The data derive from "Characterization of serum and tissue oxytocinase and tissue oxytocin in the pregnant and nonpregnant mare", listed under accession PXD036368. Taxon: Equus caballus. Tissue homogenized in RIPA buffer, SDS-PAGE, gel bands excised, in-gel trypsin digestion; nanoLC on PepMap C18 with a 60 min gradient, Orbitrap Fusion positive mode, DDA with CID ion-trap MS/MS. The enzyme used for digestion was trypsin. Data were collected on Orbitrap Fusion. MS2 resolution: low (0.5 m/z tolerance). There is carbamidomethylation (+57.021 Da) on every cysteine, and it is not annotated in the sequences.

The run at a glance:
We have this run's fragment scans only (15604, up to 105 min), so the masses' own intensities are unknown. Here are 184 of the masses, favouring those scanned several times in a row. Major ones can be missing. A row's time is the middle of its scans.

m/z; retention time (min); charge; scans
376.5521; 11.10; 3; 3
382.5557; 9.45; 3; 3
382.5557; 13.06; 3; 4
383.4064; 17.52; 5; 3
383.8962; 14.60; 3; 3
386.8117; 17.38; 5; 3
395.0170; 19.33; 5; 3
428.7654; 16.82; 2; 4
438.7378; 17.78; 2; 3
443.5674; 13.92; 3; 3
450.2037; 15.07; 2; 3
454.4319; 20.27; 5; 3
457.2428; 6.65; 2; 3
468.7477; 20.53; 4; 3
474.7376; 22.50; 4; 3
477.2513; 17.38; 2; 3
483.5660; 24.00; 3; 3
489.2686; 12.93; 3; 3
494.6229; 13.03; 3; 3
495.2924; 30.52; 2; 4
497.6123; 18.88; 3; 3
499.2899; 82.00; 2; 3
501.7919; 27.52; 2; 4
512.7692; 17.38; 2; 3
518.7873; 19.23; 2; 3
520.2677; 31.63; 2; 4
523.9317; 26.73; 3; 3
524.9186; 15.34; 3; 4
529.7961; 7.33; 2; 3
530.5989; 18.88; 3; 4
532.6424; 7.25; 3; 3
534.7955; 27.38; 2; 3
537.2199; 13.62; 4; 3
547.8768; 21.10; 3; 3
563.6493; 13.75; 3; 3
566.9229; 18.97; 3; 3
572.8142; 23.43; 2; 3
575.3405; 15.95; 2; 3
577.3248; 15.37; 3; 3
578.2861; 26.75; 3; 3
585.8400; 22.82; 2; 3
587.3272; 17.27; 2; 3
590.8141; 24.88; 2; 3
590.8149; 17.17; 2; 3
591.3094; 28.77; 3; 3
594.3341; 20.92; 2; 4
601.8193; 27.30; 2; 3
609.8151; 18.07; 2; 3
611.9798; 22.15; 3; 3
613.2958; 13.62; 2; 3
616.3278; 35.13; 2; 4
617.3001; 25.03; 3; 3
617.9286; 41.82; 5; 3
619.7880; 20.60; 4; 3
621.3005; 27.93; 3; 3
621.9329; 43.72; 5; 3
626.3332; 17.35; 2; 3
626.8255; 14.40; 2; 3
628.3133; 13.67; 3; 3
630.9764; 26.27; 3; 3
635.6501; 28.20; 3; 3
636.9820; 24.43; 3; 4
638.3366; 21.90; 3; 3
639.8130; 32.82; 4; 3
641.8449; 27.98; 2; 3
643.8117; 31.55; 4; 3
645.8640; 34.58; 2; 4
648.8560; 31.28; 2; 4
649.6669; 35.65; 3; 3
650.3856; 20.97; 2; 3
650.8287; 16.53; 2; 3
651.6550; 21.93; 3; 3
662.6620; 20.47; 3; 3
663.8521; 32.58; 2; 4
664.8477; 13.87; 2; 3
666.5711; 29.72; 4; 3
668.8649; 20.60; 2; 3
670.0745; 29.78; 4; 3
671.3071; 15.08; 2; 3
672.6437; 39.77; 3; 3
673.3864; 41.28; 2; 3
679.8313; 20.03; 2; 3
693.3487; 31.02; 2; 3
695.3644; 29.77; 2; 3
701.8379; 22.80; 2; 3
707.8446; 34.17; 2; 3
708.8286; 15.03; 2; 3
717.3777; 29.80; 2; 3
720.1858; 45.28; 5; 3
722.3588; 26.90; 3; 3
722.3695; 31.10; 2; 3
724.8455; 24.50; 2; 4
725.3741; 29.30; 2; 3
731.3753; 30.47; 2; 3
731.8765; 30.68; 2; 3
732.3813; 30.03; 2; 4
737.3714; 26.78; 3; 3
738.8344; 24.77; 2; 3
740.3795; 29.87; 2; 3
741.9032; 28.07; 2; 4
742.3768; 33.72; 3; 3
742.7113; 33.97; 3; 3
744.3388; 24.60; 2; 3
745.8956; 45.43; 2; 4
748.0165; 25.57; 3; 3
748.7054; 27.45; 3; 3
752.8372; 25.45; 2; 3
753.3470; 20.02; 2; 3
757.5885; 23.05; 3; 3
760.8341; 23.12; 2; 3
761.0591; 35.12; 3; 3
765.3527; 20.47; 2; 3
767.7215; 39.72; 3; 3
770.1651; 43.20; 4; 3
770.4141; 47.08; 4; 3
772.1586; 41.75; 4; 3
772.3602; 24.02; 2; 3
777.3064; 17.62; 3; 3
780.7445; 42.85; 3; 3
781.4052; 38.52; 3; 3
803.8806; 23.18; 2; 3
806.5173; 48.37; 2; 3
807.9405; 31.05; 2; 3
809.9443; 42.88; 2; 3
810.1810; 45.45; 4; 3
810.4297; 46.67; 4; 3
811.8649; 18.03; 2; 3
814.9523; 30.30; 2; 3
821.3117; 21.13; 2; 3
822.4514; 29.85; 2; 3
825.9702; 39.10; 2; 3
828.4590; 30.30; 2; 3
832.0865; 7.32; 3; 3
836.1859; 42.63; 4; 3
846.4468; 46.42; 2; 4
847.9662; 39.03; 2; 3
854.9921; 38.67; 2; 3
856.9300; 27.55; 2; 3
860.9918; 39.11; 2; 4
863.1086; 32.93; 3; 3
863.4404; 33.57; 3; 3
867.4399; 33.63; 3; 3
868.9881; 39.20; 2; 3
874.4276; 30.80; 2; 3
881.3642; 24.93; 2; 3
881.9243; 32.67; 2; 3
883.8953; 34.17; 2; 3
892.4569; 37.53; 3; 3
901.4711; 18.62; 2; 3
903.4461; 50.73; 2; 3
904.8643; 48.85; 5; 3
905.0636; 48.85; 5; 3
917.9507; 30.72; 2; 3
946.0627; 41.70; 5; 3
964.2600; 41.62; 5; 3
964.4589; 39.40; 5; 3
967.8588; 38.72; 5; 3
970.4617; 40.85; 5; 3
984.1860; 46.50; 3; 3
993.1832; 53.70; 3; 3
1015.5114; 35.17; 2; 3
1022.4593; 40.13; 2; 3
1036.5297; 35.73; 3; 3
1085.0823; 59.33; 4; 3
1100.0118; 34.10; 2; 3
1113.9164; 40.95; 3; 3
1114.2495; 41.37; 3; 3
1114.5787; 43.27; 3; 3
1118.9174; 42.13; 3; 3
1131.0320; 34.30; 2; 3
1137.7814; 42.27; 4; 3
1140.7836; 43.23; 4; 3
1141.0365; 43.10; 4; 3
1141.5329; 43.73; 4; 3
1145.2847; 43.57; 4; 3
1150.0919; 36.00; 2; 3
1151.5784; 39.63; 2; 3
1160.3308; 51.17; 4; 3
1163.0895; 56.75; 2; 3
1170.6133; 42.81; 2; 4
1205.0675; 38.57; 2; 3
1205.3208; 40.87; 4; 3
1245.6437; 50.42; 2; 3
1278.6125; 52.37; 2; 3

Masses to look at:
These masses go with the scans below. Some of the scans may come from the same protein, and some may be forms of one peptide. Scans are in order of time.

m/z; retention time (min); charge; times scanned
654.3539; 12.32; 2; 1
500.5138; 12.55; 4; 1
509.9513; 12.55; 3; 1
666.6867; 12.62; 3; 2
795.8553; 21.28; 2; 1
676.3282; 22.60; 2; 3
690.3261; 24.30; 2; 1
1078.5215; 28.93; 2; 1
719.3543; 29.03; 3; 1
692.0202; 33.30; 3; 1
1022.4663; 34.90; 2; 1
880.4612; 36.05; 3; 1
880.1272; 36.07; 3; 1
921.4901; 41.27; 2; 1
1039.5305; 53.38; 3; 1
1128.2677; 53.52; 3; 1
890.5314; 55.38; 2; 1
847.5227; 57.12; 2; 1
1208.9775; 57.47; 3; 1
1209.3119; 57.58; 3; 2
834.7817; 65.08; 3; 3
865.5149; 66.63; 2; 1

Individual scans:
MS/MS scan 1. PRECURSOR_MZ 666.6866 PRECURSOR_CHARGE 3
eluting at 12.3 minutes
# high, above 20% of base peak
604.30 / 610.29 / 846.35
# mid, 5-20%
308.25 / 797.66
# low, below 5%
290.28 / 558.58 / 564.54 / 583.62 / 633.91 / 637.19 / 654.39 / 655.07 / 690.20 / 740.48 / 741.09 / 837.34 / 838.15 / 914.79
Peptide call: VAHPNTAAAAGPVVRPCPGR, strong
Identified fragments:
| m/z | ion |
|---|---|
| 308.25 | b_3 |
| 564.54 | y_17 3+ |
| 604.30 | y_18-H2O 3+ |
| 610.29 | y_18 3+ or y_12-NH3 2+ |
| 633.91 | y_19 3+ |
| 690.20 | y_14 2+ |
| 797.66 | y_16 2+ |
| 846.35 | y_17 2+ |

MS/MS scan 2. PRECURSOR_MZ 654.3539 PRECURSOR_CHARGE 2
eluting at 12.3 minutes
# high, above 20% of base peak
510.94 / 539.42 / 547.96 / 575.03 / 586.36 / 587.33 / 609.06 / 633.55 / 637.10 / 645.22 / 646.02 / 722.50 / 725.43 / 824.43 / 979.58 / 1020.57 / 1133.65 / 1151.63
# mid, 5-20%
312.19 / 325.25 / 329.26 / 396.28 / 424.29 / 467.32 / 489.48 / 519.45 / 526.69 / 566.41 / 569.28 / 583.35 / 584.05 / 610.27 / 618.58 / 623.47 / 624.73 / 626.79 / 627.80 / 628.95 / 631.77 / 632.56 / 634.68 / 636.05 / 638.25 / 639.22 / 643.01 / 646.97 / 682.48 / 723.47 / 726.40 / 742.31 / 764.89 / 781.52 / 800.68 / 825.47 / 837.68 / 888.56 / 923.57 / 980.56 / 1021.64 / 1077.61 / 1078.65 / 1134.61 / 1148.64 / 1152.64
Peptide call: AAAGPVVRPCPGR, very strong
Identified fragments:
| m/z | ion |
|---|---|
| 312.19 | y_3-NH3 |
| 329.26 | y_3 |
| 467.32 | b_6 |
| 489.48 | y_4 |
| 519.45 | y_9 2+ |
| 547.96 | y_10 2+ |
| 566.41 | b_7 |
| 569.28 | y_5-NH3 |
| 583.35 | y_11 2+ |
| 586.36 | y_5 |
| 587.33 | y_5 M+1 |
| 645.22 | precursor-H2O 2+ |
| 722.50 | b_8 |
| 723.47 | b_8 M+1 |
| 742.31 | y_6 |
| 923.57 | y_8-NH3 |
| 979.58 | b_10 |
| 980.56 | b_10 M+1 |
| 1077.61 | y_10-NH3 |
| 1078.65 | y_10-NH3 M+1 |
| 1133.65 | b_12 |
| 1134.61 | b_12 M+1 |
| 1148.64 | y_11-NH3 |

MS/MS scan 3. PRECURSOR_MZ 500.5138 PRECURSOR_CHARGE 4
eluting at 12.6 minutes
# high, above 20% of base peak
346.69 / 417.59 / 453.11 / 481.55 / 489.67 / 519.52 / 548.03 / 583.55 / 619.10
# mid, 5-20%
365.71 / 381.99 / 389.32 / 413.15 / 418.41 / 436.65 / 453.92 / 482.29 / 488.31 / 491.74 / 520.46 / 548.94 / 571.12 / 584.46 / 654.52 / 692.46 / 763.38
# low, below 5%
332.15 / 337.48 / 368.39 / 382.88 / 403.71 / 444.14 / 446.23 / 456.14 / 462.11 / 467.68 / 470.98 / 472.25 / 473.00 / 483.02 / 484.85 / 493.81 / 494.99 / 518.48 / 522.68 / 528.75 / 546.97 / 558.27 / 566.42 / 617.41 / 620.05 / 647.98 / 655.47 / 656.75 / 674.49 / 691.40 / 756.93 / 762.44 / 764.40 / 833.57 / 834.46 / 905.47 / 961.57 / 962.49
Compared with scan 2, this peptide measures about 691.33 Da heavier. The peaks in common include that scan's y_9 2+, y_10 2+ and y_11 2+.
Peptide call: VAHPN[Deamidated]TAAAAGPVVRPCPGR, strong
Identified fragments:
| m/z | ion |
|---|---|
| 346.69 | b_7 2+ |
| 365.71 | y_10 3+ |
| 389.32 | y_11 3+ |
| 413.15 | y_12 3+ |
| 436.65 | y_13 3+ |
| 453.11 | b_10 2+ |
| 481.55 | b_11 2+ |
| 519.52 | y_9 2+ |
| 548.03 | y_10 2+ |
| 583.55 | y_11 2+ |
| 619.10 | y_12 2+ |
| 654.52 | y_13 2+ |
| 674.49 | b_7-H2O |
| 692.46 | b_7 |
| 763.38 | b_8 |
| 764.40 | b_8 M+1 |
| 834.46 | b_9 |
| 905.47 | b_10 |
| 962.49 | b_11 |

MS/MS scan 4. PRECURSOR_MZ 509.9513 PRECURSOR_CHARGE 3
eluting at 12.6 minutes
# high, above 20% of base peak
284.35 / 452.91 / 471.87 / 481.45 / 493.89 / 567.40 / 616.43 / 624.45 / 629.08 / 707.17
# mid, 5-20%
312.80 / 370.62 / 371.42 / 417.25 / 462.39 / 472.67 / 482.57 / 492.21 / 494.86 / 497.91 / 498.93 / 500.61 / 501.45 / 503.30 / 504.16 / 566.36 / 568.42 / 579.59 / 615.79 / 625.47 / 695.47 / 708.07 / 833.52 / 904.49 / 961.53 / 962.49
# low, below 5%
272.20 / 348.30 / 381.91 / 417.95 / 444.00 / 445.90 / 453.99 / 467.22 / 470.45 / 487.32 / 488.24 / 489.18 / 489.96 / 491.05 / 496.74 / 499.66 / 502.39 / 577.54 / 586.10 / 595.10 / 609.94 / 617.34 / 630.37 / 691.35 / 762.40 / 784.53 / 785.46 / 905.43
Against scan 3, this peptide measures about 471.19 Da lighter. The peaks in common include that scan's b_10 2+ and b_11 2+. Moved by the same mass, divided by the ion's charge: scan 3's y_9 2+ to 284.35 (y_5 2+ here), y_10 2+ to 312.80 (y_6 2+ here), y_11 2+ to 348.30 (y_7 2+ here).
Peptide call: VAHPNTAAAAGPVVRP, very strong
Identified fragments:
| m/z | ion |
|---|---|
| 272.20 | y_2 |
| 284.35 | y_5 2+ |
| 312.80 | y_6 2+ |
| 348.30 | y_7 2+ |
| 371.42 | y_3 |
| 381.91 | b_8 2+ |
| 417.25 | b_9 2+ |
| 452.91 | b_10 2+ |
| 470.45 | y_4 |
| 471.87 | b_15 3+ |
| 481.45 | b_11 2+ |
| 567.40 | y_5 |
| 568.42 | y_5 M+1 |
| 579.59 | b_13 2+ |
| 624.45 | y_6 |
| 625.47 | y_6 M+1 |
| 629.08 | b_14 2+ |
| 691.35 | b_7 |
| 695.47 | y_7 |
| 707.17 | b_15 2+ |
| 762.40 | b_8 |
| 833.52 | b_9 |
| 904.49 | b_10 |
| 905.43 | b_10 M+1 |
| 961.53 | b_11 |
| 962.49 | b_11 M+1 |

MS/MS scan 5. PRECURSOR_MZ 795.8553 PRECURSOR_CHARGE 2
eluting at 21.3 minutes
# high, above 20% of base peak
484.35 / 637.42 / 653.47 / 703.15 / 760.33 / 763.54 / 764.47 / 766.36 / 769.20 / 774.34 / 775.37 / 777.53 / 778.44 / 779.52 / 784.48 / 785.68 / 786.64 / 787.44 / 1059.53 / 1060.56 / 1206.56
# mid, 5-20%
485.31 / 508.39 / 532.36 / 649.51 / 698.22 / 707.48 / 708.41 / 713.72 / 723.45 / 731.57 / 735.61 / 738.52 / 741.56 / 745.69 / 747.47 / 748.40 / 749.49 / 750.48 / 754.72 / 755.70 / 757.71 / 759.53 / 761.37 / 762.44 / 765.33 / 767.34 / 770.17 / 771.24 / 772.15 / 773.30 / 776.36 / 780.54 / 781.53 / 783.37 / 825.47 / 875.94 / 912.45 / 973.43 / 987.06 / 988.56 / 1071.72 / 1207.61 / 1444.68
Peptide call: ADVVM[Oxidation]SM[Oxidation]STEDFVK, very strong
Identified fragments:
| m/z | ion |
|---|---|
| 508.39 | y_4 |
| 532.36 | b_5 |
| 637.42 | y_5 |
| 653.47 | y_11 2+ |
| 738.52 | y_6 |
| 748.40 | b_7-H2O |
| 766.36 | b_7 |
| 767.34 | b_7 M+1 |
| 786.64 | precursor-H2O 2+ |
| 825.47 | y_7 |
| 1059.53 | y_9 |
| 1060.56 | y_9 M+1 |
| 1206.56 | y_10 |
| 1207.61 | y_10 M+1 |
| 1444.68 | b_13 |

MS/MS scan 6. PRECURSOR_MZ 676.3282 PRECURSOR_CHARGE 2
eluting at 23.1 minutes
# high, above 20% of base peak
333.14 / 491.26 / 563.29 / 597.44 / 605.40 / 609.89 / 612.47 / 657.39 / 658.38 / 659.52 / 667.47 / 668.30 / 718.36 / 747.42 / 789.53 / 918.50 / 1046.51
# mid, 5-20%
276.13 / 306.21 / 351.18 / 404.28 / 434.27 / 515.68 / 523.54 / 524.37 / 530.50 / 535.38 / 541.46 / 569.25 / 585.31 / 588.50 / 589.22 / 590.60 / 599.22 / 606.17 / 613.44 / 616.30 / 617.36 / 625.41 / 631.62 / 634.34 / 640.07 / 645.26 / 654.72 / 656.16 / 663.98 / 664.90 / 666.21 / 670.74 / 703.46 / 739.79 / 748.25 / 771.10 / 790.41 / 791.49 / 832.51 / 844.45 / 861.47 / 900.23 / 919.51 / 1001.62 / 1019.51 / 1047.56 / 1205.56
Peptide call: SAFQEALNSAGEK, very strong
Identified fragments:
| m/z | ion |
|---|---|
| 276.13 | y_2 |
| 306.21 | b_3 |
| 333.14 | y_3 |
| 404.28 | y_4 |
| 434.27 | b_4 |
| 491.26 | y_5 |
| 535.38 | a_5 |
| 563.29 | b_5 |
| 597.44 | y_11 2+ |
| 605.40 | y_6 |
| 616.30 | b_6-H2O |
| 634.34 | b_6 |
| 667.47 | precursor-H2O 2+ |
| 718.36 | y_7 |
| 747.42 | b_7 |
| 748.25 | b_7 M+1 |
| 789.53 | y_8 |
| 790.41 | y_8 M+1 |
| 844.45 | b_8-NH3 |
| 861.47 | b_8 |
| 918.50 | y_9 |
| 919.51 | y_9 M+1 |
| 1001.62 | b_10-H2O |
| 1019.51 | b_10 |
| 1046.51 | y_10 |
| 1047.56 | y_10 M+1 |
| 1205.56 | b_12 |

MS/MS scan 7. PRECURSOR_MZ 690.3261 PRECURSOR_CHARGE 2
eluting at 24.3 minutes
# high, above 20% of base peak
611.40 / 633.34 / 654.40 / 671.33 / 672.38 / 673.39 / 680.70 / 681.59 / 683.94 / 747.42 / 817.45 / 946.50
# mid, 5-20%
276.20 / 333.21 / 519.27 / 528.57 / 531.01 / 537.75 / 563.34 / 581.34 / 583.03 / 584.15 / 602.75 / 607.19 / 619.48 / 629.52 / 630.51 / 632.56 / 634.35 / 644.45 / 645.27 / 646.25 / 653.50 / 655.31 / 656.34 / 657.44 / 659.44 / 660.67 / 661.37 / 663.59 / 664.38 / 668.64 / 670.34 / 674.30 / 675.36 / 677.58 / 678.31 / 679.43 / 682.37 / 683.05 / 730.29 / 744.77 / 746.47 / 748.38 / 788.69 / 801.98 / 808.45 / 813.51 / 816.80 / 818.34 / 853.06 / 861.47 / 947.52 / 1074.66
Against scan 6, this peptide measures about 28.00 Da heavier. Recurring here: scan 6's b_5, b_7, b_8, y_2 and y_3. Moved by the same mass: scan 6's y_5 to 519.27, y_6 to 633.34, y_7 to 746.47, y_8 to 817.45, y_9 to 946.50.
Peptide call: SAFQEALNS[Formyl]AGEK, strong
Identified fragments:
| m/z | ion |
|---|---|
| 276.20 | y_2 |
| 333.21 | y_3 |
| 519.27 | y_5 |
| 537.75 | y_10 2+ |
| 563.34 | b_5 |
| 611.40 | y_11 2+ |
| 633.34 | y_6 |
| 681.59 | precursor-H2O 2+ |
| 730.29 | b_7-NH3 |
| 746.47 | y_7 |
| 747.42 | b_7 |
| 748.38 | b_7 M+1 |
| 817.45 | y_8 |
| 818.34 | y_8 M+1 |
| 861.47 | b_8 |
| 946.50 | y_9 |
| 947.52 | y_9 M+1 |
| 1074.66 | y_10 |

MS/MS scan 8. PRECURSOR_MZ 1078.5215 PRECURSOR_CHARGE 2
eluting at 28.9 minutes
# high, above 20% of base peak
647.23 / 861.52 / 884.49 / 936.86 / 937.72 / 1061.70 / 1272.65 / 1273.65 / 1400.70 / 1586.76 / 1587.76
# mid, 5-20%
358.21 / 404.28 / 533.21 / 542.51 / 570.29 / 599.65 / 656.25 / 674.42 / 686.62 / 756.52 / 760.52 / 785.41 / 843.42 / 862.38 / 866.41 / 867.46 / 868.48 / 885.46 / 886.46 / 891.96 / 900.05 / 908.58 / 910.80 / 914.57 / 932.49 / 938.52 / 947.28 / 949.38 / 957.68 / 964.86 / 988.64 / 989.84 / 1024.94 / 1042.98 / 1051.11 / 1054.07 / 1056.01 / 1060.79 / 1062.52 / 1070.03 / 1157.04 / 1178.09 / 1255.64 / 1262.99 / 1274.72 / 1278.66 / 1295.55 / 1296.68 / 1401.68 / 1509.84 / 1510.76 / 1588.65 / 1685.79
Peptide call: LEDLVGEQPNEATINEAASR, very strong
Identified fragments:
| m/z | ion |
|---|---|
| 358.21 | b_3 |
| 404.28 | y_4 |
| 533.21 | y_5 |
| 570.29 | b_5 |
| 647.23 | y_6 |
| 756.52 | b_7 |
| 760.52 | y_7 |
| 861.52 | y_8 |
| 862.38 | y_8 M+1 |
| 866.41 | b_8-H2O |
| 884.49 | b_8 |
| 885.46 | b_8 M+1 |
| 900.05 | y_17 2+ |
| 914.57 | y_9-H2O |
| 932.49 | y_9 |
| 957.68 | y_18 2+ |
| 1061.70 | y_10 |
| 1062.52 | y_10 M+1 |
| 1255.64 | y_12-NH3 |
| 1272.65 | y_12 |
| 1273.65 | y_12 M+1 |
| 1278.66 | b_12-NH3 |
| 1295.55 | b_12 |
| 1400.70 | y_13 |
| 1401.68 | y_13 M+1 |
| 1509.84 | b_14 |
| 1586.76 | y_15 |
| 1587.76 | y_15 M+1 |
| 1685.79 | y_16 |

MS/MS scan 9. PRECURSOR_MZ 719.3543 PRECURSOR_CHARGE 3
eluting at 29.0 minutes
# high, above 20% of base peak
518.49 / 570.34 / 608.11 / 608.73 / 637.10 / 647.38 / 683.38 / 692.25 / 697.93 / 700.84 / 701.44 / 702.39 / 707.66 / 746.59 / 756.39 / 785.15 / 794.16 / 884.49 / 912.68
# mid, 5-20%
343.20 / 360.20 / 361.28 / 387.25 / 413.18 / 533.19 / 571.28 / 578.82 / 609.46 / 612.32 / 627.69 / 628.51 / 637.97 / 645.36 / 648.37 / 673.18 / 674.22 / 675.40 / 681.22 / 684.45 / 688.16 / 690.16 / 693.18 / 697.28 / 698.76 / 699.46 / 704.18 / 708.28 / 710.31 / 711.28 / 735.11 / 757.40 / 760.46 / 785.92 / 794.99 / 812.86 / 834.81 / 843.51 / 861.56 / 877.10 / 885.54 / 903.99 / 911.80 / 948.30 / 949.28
Same neutral mass as scan 8, in a different charge state and at about the same time. Shared peaks include that scan's b_5, b_7, b_8, y_5, y_6, y_7 and y_8.
Peptide call: LEDLVGEQPNEATINEAASR, strong
Identified fragments:
| m/z | ion |
|---|---|
| 533.19 | y_5 |
| 570.34 | b_5 |
| 637.10 | y_12 2+ |
| 647.38 | y_6 |
| 700.84 | y_13 2+ |
| 746.59 | b_14-H2O 2+ |
| 756.39 | b_7 |
| 757.40 | b_7 M+1 |
| 760.46 | y_7 |
| 794.16 | y_15 2+ |
| 843.51 | y_16 2+ or y_8-H2O |
| 861.56 | y_8 |
| 877.10 | b_16 2+ |
| 884.49 | b_8 |
| 885.54 | b_8 M+1 |
| 912.68 | b_17 2+ |

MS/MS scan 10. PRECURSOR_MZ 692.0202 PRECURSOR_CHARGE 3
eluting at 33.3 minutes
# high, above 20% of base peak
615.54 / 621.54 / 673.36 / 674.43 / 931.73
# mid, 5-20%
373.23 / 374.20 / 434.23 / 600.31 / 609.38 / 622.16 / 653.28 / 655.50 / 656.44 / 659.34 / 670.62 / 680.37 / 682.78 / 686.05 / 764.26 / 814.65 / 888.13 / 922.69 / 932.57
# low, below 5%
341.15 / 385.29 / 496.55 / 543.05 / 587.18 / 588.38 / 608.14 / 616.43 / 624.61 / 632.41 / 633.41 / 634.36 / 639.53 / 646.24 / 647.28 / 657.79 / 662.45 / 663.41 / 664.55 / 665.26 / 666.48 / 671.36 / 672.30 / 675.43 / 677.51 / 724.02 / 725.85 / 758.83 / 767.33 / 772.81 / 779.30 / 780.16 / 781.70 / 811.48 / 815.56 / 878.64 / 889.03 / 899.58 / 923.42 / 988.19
Peptide call: VLSM[Oxidation]TGVGQTLVWCLHKE, very strong
Identified fragments:
| m/z | ion |
|---|---|
| 615.54 | y_16-H2O 3+ |
| 621.54 | y_16 3+ |
| 659.34 | y_17 3+ |
| 764.26 | y_13 2+ |
| 814.65 | y_14 2+ |
| 888.13 | y_15 2+ |
| 922.69 | y_16-H2O 2+ |
| 931.73 | y_16 2+ |

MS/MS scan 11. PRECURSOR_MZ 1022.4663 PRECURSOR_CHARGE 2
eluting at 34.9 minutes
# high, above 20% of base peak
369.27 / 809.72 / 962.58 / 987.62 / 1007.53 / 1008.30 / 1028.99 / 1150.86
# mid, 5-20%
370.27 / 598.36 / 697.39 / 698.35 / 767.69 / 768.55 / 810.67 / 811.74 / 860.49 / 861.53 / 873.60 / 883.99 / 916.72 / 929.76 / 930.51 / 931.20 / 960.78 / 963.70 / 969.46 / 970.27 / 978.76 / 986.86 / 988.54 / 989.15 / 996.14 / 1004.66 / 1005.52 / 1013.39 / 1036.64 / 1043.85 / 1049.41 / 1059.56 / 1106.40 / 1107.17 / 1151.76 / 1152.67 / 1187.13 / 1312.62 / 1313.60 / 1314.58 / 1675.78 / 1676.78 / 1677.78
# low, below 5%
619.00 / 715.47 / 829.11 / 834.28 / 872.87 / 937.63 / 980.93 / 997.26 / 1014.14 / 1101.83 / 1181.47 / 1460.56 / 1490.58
Peptide call: SVLGNNFCEYYVNDPPR, strong
Identified fragments:
| m/z | ion |
|---|---|
| 369.27 | y_3 |
| 370.27 | y_3 M+1 |
| 598.36 | y_5 |
| 697.39 | y_6 |
| 715.47 | b_7-NH3 |
| 860.49 | y_7 |
| 872.87 | y_14 2+ |
| 929.76 | y_15 2+ |
| 978.76 | y_16 2+ |
| 1005.52 | y_8-H2O |
| 1013.39 | precursor-H2O 2+ |
| 1312.62 | y_10 |
| 1313.60 | y_10 M+1 |
| 1675.78 | b_14 |

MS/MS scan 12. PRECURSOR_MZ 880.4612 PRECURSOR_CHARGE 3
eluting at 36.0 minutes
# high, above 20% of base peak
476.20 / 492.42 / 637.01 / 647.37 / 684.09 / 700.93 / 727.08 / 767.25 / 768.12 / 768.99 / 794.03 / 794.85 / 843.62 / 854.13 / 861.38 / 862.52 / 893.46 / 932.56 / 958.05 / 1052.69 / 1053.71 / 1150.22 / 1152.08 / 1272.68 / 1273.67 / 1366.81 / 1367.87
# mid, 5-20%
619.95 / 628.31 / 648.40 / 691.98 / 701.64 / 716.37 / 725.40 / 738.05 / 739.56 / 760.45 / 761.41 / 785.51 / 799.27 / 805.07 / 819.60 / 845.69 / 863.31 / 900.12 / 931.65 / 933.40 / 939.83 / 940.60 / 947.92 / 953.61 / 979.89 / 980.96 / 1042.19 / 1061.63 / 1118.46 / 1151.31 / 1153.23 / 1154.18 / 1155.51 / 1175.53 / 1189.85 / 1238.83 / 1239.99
Peptide call: ILQKLEDLVGEQPNEATINEAASR picked at isotope +1, very strong
Identified fragments:
| m/z | ion |
|---|---|
| 619.95 | b_11 2+ |
| 637.01 | y_12 2+ |
| 647.37 | y_6 |
| 648.40 | y_6 M+1 |
| 684.09 | b_12 2+ |
| 700.93 | y_13 2+ |
| 725.40 | b_6 |
| 760.45 | y_7 |
| 761.41 | y_7 M+1 |
| 794.03 | y_15 2+ |
| 805.07 | y_22 3+ |
| 843.62 | y_16 2+ |
| 854.13 | b_15 2+ |
| 861.38 | y_8 |
| 900.12 | y_17 2+ |
| 932.56 | y_9 |
| 933.40 | y_9 M+1 |
| 953.61 | b_8 |
| 1052.69 | b_9 |
| 1061.63 | y_10 |
| 1118.46 | b_20 2+ |
| 1175.53 | y_11 |
| 1238.83 | b_11 |
| 1239.99 | b_11 M+1 |
| 1272.68 | y_12 |
| 1273.67 | y_12 M+1 |
| 1366.81 | b_12 |
| 1367.87 | b_12 M+1 |

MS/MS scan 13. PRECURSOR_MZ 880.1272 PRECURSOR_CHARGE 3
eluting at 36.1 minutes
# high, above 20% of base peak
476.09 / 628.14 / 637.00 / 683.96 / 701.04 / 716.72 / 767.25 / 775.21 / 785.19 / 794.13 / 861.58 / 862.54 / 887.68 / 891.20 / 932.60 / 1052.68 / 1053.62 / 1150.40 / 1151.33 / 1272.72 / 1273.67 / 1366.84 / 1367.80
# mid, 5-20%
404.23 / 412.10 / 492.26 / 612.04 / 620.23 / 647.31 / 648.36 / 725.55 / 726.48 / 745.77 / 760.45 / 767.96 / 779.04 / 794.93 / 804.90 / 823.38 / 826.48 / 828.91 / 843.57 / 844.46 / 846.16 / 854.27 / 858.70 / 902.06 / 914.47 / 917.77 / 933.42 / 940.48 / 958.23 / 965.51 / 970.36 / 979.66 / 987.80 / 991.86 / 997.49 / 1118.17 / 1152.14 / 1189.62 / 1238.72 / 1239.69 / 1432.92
Compared with scan 9, this peptide measures about 482.32 Da heavier. Shared peaks include scan 9's y_6, y_7, y_8, y_12 2+, y_13 2+ and y_15 2+. Moved by the same mass, divided by the ion's charge: scan 9's b_5 to 1052.68 (b_9 here), b_7 to 1238.72 (b_11 here), b_8 to 1366.84 (b_12 here), b_16 2+ to 1118.17 (b_20 2+ here).
Peptide call: ILQKLEDLVGEQPNEATINEAASR, strong
Identified fragments:
| m/z | ion |
|---|---|
| 404.23 | y_4 |
| 620.23 | b_11 2+ |
| 637.00 | y_12 2+ |
| 647.31 | y_6 |
| 648.36 | y_6 M+1 |
| 683.96 | b_12 2+ |
| 701.04 | y_13 2+ |
| 725.55 | b_6 |
| 760.45 | y_7 |
| 794.13 | y_15 2+ |
| 843.57 | y_16 2+ or y_8-H2O |
| 854.27 | b_15 2+ |
| 861.58 | y_8 |
| 891.20 | y_17-H2O 2+ |
| 932.60 | y_9 |
| 933.42 | y_9 M+1 |
| 987.80 | b_18-H2O 2+ |
| 1052.68 | b_9 |
| 1118.17 | b_20 2+ |
| 1238.72 | b_11 |
| 1239.69 | b_11 M+1 |
| 1272.72 | y_12 |
| 1273.67 | y_12 M+1 |
| 1366.84 | b_12 |
| 1367.80 | b_12 M+1 |

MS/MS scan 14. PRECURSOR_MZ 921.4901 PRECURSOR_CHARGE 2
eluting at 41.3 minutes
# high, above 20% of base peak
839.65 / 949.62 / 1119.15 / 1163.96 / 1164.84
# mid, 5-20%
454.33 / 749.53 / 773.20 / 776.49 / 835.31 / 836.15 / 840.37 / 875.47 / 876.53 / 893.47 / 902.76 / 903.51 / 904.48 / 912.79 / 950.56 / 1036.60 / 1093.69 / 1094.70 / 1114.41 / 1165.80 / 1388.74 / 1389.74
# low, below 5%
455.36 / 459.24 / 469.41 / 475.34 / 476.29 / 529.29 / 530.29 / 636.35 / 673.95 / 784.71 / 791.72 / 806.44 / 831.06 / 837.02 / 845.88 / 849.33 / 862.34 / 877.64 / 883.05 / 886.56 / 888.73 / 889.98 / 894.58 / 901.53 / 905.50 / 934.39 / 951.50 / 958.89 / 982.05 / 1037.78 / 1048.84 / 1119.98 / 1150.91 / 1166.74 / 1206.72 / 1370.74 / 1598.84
Peptide call: LFEM[Oxidation]VLGSPPDSVPLPK, strong
Identified fragments:
| m/z | ion |
|---|---|
| 454.33 | y_4 |
| 455.36 | y_4 M+1 |
| 475.34 | y_9 2+ |
| 636.35 | b_5 |
| 749.53 | b_6 |
| 806.44 | b_7 |
| 875.47 | b_8-H2O |
| 893.47 | b_8 |
| 894.58 | b_8 M+1 |
| 949.62 | y_9 |
| 950.56 | y_9 M+1 |
| 1036.60 | y_10 |
| 1037.78 | y_10 M+1 |
| 1093.69 | y_11 |
| 1094.70 | y_11 M+1 |
| 1206.72 | y_12 |
| 1370.74 | b_13-H2O |
| 1388.74 | b_13 |
| 1389.74 | b_13 M+1 |
| 1598.84 | b_15 |

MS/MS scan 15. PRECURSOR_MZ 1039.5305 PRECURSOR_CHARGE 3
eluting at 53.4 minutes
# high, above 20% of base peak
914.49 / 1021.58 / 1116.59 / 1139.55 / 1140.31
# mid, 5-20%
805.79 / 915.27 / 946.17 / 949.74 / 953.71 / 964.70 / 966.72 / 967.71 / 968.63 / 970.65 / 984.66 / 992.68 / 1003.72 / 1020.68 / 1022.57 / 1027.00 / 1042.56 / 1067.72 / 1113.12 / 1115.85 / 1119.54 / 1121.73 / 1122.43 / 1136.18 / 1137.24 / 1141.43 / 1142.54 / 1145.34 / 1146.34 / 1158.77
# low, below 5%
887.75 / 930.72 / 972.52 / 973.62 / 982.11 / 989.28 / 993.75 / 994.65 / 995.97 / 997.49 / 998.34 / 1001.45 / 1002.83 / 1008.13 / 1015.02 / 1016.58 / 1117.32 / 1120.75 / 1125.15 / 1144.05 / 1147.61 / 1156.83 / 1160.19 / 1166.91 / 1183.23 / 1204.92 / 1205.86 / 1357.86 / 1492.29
Peptide call: no confident match

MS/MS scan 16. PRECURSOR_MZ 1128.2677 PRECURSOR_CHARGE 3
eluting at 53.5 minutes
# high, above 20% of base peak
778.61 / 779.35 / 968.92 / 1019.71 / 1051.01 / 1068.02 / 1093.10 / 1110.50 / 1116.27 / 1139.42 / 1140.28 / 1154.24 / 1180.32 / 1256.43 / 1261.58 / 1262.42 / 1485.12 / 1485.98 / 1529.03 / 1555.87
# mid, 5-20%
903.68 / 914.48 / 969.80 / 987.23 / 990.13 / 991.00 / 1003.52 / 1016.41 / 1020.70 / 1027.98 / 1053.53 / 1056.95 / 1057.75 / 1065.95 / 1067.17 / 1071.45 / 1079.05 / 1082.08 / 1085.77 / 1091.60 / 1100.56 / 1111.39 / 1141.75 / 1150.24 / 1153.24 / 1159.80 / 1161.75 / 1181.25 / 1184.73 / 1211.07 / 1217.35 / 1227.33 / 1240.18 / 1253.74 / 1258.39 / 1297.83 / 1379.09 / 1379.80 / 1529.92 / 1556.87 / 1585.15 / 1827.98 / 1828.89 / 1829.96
Peptide call: LTISPDYAYGATGHPGIIPPNATLVFDVELLK, strong
Identified fragments:
| m/z | ion |
|---|---|
| 778.61 | y_14 2+ |
| 914.48 | b_18 2+ |
| 968.92 | y_18 2+ |
| 1053.53 | a_10 |
| 1065.95 | y_20 2+ |
| 1116.27 | y_21 2+ |
| 1154.24 | b_23 2+ |
| 1180.32 | y_23 2+ |
| 1211.07 | b_24 2+ |
| 1253.74 | b_12 |
| 1261.58 | y_24 2+ |
| 1379.09 | y_26 2+ |
| 1485.12 | y_28 2+ |
| 1555.87 | y_14 |
| 1556.87 | y_14 M+1 |
| 1585.15 | y_30 2+ |
| 1827.98 | b_18 |

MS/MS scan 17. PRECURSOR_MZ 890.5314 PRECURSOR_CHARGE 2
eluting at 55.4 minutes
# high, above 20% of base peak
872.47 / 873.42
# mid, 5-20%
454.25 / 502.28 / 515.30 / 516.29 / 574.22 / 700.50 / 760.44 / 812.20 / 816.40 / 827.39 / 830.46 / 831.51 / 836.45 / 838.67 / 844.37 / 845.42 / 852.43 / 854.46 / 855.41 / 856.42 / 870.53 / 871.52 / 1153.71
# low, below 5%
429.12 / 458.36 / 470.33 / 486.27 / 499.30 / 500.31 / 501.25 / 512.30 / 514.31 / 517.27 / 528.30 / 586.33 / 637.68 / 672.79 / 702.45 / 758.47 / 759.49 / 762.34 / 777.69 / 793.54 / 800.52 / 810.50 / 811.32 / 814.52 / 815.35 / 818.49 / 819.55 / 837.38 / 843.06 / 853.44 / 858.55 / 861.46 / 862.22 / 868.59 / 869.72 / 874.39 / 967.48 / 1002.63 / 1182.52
Peptide call: unassigned

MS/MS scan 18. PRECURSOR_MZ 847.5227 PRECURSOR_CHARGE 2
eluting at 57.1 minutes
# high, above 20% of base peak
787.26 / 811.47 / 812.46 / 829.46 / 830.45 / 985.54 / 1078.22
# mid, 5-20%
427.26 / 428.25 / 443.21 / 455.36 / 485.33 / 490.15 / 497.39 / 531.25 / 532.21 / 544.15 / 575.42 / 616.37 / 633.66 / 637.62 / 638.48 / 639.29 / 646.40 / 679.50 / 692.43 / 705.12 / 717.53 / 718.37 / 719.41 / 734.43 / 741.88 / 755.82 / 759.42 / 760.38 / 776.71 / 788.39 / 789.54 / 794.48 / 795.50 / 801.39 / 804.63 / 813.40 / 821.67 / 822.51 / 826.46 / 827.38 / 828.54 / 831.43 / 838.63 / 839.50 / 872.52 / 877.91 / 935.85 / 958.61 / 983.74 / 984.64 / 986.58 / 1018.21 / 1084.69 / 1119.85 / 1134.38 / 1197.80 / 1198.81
Peptide call: LLGNVLVIILASHFGK, very strong
Identified fragments:
| m/z | ion |
|---|---|
| 497.39 | b_5 |
| 575.42 | y_5 |
| 646.40 | y_6 |
| 692.43 | b_7-NH3 |
| 734.43 | y_14 2+ |
| 759.42 | y_7 |
| 804.63 | b_8-H2O |
| 838.63 | precursor-H2O 2+ |
| 872.52 | y_8 |
| 985.54 | y_9 |
| 986.58 | y_9 M+1 |
| 1084.69 | y_10 |
| 1119.85 | b_11 |
| 1197.80 | y_11 |
| 1198.81 | y_11 M+1 |

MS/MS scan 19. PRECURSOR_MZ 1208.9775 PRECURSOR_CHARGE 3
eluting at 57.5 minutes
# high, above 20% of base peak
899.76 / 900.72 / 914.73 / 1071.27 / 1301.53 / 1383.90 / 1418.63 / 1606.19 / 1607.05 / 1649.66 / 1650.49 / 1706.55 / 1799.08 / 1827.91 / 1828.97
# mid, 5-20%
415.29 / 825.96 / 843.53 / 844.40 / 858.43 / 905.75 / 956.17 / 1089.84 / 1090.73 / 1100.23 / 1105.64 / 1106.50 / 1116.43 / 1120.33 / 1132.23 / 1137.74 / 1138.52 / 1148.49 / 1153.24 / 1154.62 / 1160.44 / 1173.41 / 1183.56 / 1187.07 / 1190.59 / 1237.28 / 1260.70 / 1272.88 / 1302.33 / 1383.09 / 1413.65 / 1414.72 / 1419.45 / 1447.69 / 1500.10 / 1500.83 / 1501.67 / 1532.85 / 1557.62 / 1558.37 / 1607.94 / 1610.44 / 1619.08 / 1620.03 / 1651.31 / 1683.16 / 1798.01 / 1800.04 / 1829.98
Compared with scan 16, the neutral mass is about 242.13 Da heavier. Shared peaks include scan 16's b_18, b_18 2+ and b_23 2+. Moved by the same mass, divided by the ion's charge: scan 16's y_14 to 1798.01 (y_16 here), y_14 2+ to 899.76 (y_16 2+ here), y_18 2+ to 1089.84 (y_20 2+ here), y_20 2+ to 1187.07 (y_22 2+ here), y_21 2+ to 1237.28 (y_23 2+ here).
Peptide call: LTISPDYAYGATGHPGIIPPNATLVFDVELLKLE, very strong
Identified fragments:
| m/z | ion |
|---|---|
| 415.29 | b_4 |
| 843.53 | y_7 |
| 844.40 | y_7 M+1 |
| 899.76 | y_16 2+ |
| 905.75 | b_18-H2O 2+ |
| 914.73 | b_18 2+ |
| 956.17 | y_17 2+ |
| 1071.27 | y_30 3+ |
| 1089.84 | y_20 2+ |
| 1100.23 | y_31 3+ |
| 1105.64 | y_9 |
| 1137.74 | y_32 3+ |
| 1154.62 | b_23 2+ |
| 1187.07 | y_22 2+ |
| 1237.28 | y_23 2+ |
| 1260.70 | b_25 2+ |
| 1272.88 | y_24 2+ |
| 1301.53 | y_25 2+ |
| 1383.09 | y_26 2+ or b_27-H2O 2+ |
| 1418.63 | y_12 or y_27 2+ |
| 1447.69 | b_14 |
| 1500.10 | y_28 2+ |
| 1557.62 | y_29 2+ |
| 1606.19 | y_30 2+ |
| 1619.08 | b_31 2+ |
| 1649.66 | y_31 2+ |
| 1798.01 | y_16 |
| 1799.08 | y_16 M+1 |
| 1827.91 | b_18 |
| 1828.97 | b_18 M+1 |

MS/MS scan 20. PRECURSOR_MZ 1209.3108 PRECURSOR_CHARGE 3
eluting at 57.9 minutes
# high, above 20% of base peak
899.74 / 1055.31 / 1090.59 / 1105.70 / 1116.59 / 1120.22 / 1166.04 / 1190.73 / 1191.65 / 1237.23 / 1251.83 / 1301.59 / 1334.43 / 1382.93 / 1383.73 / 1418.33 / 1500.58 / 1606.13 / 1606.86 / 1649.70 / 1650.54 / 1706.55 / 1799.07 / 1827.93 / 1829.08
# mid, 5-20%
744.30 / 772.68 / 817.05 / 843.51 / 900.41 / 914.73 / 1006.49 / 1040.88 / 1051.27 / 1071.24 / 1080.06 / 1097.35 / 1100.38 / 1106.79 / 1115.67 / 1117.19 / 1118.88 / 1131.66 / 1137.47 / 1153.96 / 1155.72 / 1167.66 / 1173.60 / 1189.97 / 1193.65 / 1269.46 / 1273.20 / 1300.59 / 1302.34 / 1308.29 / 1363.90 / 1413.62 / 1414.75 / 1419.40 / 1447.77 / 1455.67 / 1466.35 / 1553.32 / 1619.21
Compared with scan 19, the neutral mass is about 1.00 Da heavier. Recurring here: that scan's y_7, y_9, y_24 2+, y_25 2+, y_28 2+, y_30 2+, y_31 2+ and y_31 3+.
Peptide call: LTISPDYAYGATGHPGIIPPN[Deamidated]ATLVFDVELLKLE, moderate / LTISPDYAYGATGHPGIIPPNATLVFDVELLKLE picked at isotope +1, very weak
Identified fragments for the first candidate:
| m/z | ion |
|---|---|
| 744.30 | y_6 |
| 843.51 | y_7 |
| 914.73 | b_18 2+ |
| 1006.49 | b_9-H2O |
| 1090.59 | y_20 2+ |
| 1100.38 | y_31 3+ |
| 1105.70 | y_9 |
| 1106.79 | y_9 M+1 |
| 1273.20 | y_24 2+ |
| 1301.59 | y_25 2+ |
| 1447.77 | b_14 |
| 1500.58 | y_28 2+ |
| 1606.13 | y_30 2+ |
| 1649.70 | y_31 2+ |
| 1706.55 | y_32 2+ |
| 1799.07 | y_16 |
| 1827.93 | b_18 |
| 1829.08 | b_18 M+1 |

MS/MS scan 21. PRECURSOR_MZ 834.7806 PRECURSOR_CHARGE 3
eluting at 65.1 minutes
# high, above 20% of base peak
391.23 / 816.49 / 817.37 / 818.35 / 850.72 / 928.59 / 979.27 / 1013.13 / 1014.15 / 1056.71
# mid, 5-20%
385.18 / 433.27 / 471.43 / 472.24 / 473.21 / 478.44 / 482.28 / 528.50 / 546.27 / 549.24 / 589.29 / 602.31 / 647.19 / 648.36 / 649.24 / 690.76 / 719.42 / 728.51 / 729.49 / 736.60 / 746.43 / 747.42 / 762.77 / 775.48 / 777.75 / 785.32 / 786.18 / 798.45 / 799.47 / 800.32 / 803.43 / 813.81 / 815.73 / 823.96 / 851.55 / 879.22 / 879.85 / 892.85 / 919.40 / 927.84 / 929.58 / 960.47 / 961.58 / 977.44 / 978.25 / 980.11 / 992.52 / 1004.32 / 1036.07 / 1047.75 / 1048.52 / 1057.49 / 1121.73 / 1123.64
Peptide call: ATM[Oxidation]ILTVGGTAYAIYQLAVASFPK, very strong
Identified fragments:
| m/z | ion |
|---|---|
| 391.23 | y_3 |
| 433.27 | b_4 |
| 546.27 | b_5 |
| 549.24 | y_5 |
| 589.29 | b_12-H2O 2+ |
| 648.36 | y_6 |
| 649.24 | y_6 M+1 |
| 719.42 | y_7 |
| 746.43 | b_7 |
| 747.42 | b_7 M+1 |
| 785.32 | b_8-H2O |
| 803.43 | b_8 |
| 850.72 | y_16 2+ |
| 879.22 | y_17 2+ |
| 928.59 | y_18 2+ |
| 960.47 | y_9 |
| 977.44 | b_19 2+ |
| 979.27 | y_19 2+ |
| 1013.13 | b_20 2+ |
| 1047.75 | b_21-H2O 2+ |
| 1056.71 | b_21 2+ |
| 1123.64 | y_10 |

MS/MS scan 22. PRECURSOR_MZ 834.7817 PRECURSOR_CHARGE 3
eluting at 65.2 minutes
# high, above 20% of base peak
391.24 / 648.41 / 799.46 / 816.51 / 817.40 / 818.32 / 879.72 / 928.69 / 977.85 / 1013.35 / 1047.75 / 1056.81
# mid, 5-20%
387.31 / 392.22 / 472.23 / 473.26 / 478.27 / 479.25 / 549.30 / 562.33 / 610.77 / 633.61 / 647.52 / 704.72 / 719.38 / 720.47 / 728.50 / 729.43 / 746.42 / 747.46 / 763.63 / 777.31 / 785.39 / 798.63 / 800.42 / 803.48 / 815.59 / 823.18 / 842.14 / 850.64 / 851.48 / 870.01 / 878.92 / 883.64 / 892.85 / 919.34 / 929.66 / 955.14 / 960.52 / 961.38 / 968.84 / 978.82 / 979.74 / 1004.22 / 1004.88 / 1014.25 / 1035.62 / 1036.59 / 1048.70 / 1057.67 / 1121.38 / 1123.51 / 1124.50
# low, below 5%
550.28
Same precursor as scan 21 and at about the same time. Shared peaks include that scan's y_5, y_6, y_7, y_9, y_10, y_16 2+, y_17 2+ and y_18 2+.
Peptide call: ATM[Oxidation]ILTVGGTAYAIYQLAVASFPK, very strong
Identified fragments:
| m/z | ion |
|---|---|
| 391.24 | y_3 |
| 392.22 | y_3 M+1 |
| 478.27 | y_4 |
| 549.30 | y_5 |
| 550.28 | y_5 M+1 |
| 562.33 | y_10 2+ |
| 648.41 | y_6 |
| 719.38 | y_7 |
| 720.47 | y_7 M+1 |
| 728.50 | b_7-H2O |
| 729.43 | b_7-H2O M+1 |
| 746.42 | b_7 |
| 747.46 | b_7 M+1 |
| 785.39 | b_8-H2O |
| 803.48 | b_8 |
| 850.64 | y_16 2+ |
| 870.01 | y_17-H2O 2+ |
| 878.92 | y_17 2+ |
| 883.64 | b_17-H2O 2+ |
| 928.69 | y_18 2+ |
| 960.52 | y_9 |
| 977.85 | b_19 2+ |
| 1004.22 | b_20-H2O 2+ |
| 1013.35 | b_20 2+ |
| 1035.62 | y_20 2+ |
| 1047.75 | b_21-H2O 2+ |
| 1056.81 | b_21 2+ |
| 1123.51 | y_10 |
| 1124.50 | y_10 M+1 |

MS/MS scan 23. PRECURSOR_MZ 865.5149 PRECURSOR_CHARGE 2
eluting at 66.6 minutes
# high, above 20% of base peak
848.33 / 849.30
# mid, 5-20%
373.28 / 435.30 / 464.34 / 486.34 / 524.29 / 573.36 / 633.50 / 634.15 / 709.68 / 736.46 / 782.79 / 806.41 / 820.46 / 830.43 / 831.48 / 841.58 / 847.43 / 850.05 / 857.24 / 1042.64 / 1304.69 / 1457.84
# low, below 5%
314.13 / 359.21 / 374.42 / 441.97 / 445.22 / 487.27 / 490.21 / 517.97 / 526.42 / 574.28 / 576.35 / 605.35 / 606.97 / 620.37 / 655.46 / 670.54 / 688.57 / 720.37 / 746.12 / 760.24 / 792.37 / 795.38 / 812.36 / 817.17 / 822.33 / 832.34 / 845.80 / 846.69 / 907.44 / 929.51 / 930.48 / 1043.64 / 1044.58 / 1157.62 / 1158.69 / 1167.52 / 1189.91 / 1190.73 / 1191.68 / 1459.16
Peptide call: ISIINFLDQLSLVVR, strong
Identified fragments:
| m/z | ion |
|---|---|
| 314.13 | b_3 |
| 373.28 | y_3 |
| 374.42 | y_3 M+1 |
| 486.34 | y_4 |
| 524.29 | b_5-NH3 |
| 573.36 | y_5 |
| 574.28 | y_5 M+1 |
| 670.54 | b_6-H2O |
| 688.57 | b_6 |
| 929.51 | y_8 |
| 1042.64 | y_9 |
| 1157.62 | b_10 |

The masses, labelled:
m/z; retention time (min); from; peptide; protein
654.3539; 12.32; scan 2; AAAGPVVRPCPGR; AHSG
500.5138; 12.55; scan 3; VAHPN[Deamidated]TAAAAGPVVRPCPGR; AHSG
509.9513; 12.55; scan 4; VAHPNTAAAAGPVVRP; AHSG
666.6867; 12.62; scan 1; VAHPNTAAAAGPVVRPCPGR; AHSG
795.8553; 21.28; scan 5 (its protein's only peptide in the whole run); ADVVM[Oxidation]SM[Oxidation]STEDFVK; HSDL2 (rests on one peptide)
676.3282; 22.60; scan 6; SAFQEALNSAGEK; TXN
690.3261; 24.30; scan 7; SAFQEALNS[Formyl]AGEK; TXN
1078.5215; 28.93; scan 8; LEDLVGEQPNEATINEAASR; NKL
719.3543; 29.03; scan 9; LEDLVGEQPNEATINEAASR; NKL
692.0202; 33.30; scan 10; VLSM[Oxidation]TGVGQTLVWCLHKE; GCHFR
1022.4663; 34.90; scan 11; SVLGNNFCEYYVNDPPR; GCHFR
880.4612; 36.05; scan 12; ILQKLEDLVGEQPNEATINEAASR picked at isotope +1; NKL
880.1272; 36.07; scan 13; ILQKLEDLVGEQPNEATINEAASR; NKL
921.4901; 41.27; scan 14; LFEM[Oxidation]VLGSPPDSVPLPK; IMMT
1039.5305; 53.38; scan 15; unknown; -
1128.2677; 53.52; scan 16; LTISPDYAYGATGHPGIIPPNATLVFDVELLK; peptidylprolyl isomerase (F6RAT7)
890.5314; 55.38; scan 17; unknown; -
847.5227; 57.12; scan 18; LLGNVLVIILASHFGK; Globin B1 (F6RF57)
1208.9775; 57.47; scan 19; LTISPDYAYGATGHPGIIPPNATLVFDVELLKLE; peptidylprolyl isomerase (F6RAT7)
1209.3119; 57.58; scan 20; LTISPDYAYGATGHPGIIPPN[Deamidated]ATLVFDVELLKLE (uncertain); peptidylprolyl isomerase (F6RAT7)
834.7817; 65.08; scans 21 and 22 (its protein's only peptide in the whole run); ATM[Oxidation]ILTVGGTAYAIYQLAVASFPK; COX7A2 (rests on one peptide)
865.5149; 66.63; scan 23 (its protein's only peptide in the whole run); ISIINFLDQLSLVVR; LAGE3 (rests on one peptide)

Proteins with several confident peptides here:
- Scans 1, 2, 3 and 4: 3 peptides of Alpha-2-HS-glycoprotein (AHSG, A0A5F5Q0V8). These scans cover residues 338-357 of its 363 residues.
- Scans 8, 9, 12 and 13: 2 peptides of Antimicrobial peptide NK-lysin (NKL, Q8HZQ3). These scans cover residues 72-95 of its 145 residues.
- Scans 10 and 11: 2 peptides of GTP cyclohydrolase 1 feedback regulatory protein (GCHFR, A0A9L0R6C2). These scans cover residues 38-54 and 67-84 of its 84 residues.
- Scans 16, 19 and 20: 2 peptides of peptidylprolyl isomerase (F6RAT7). These scans cover residues 211-244 of its 244 residues.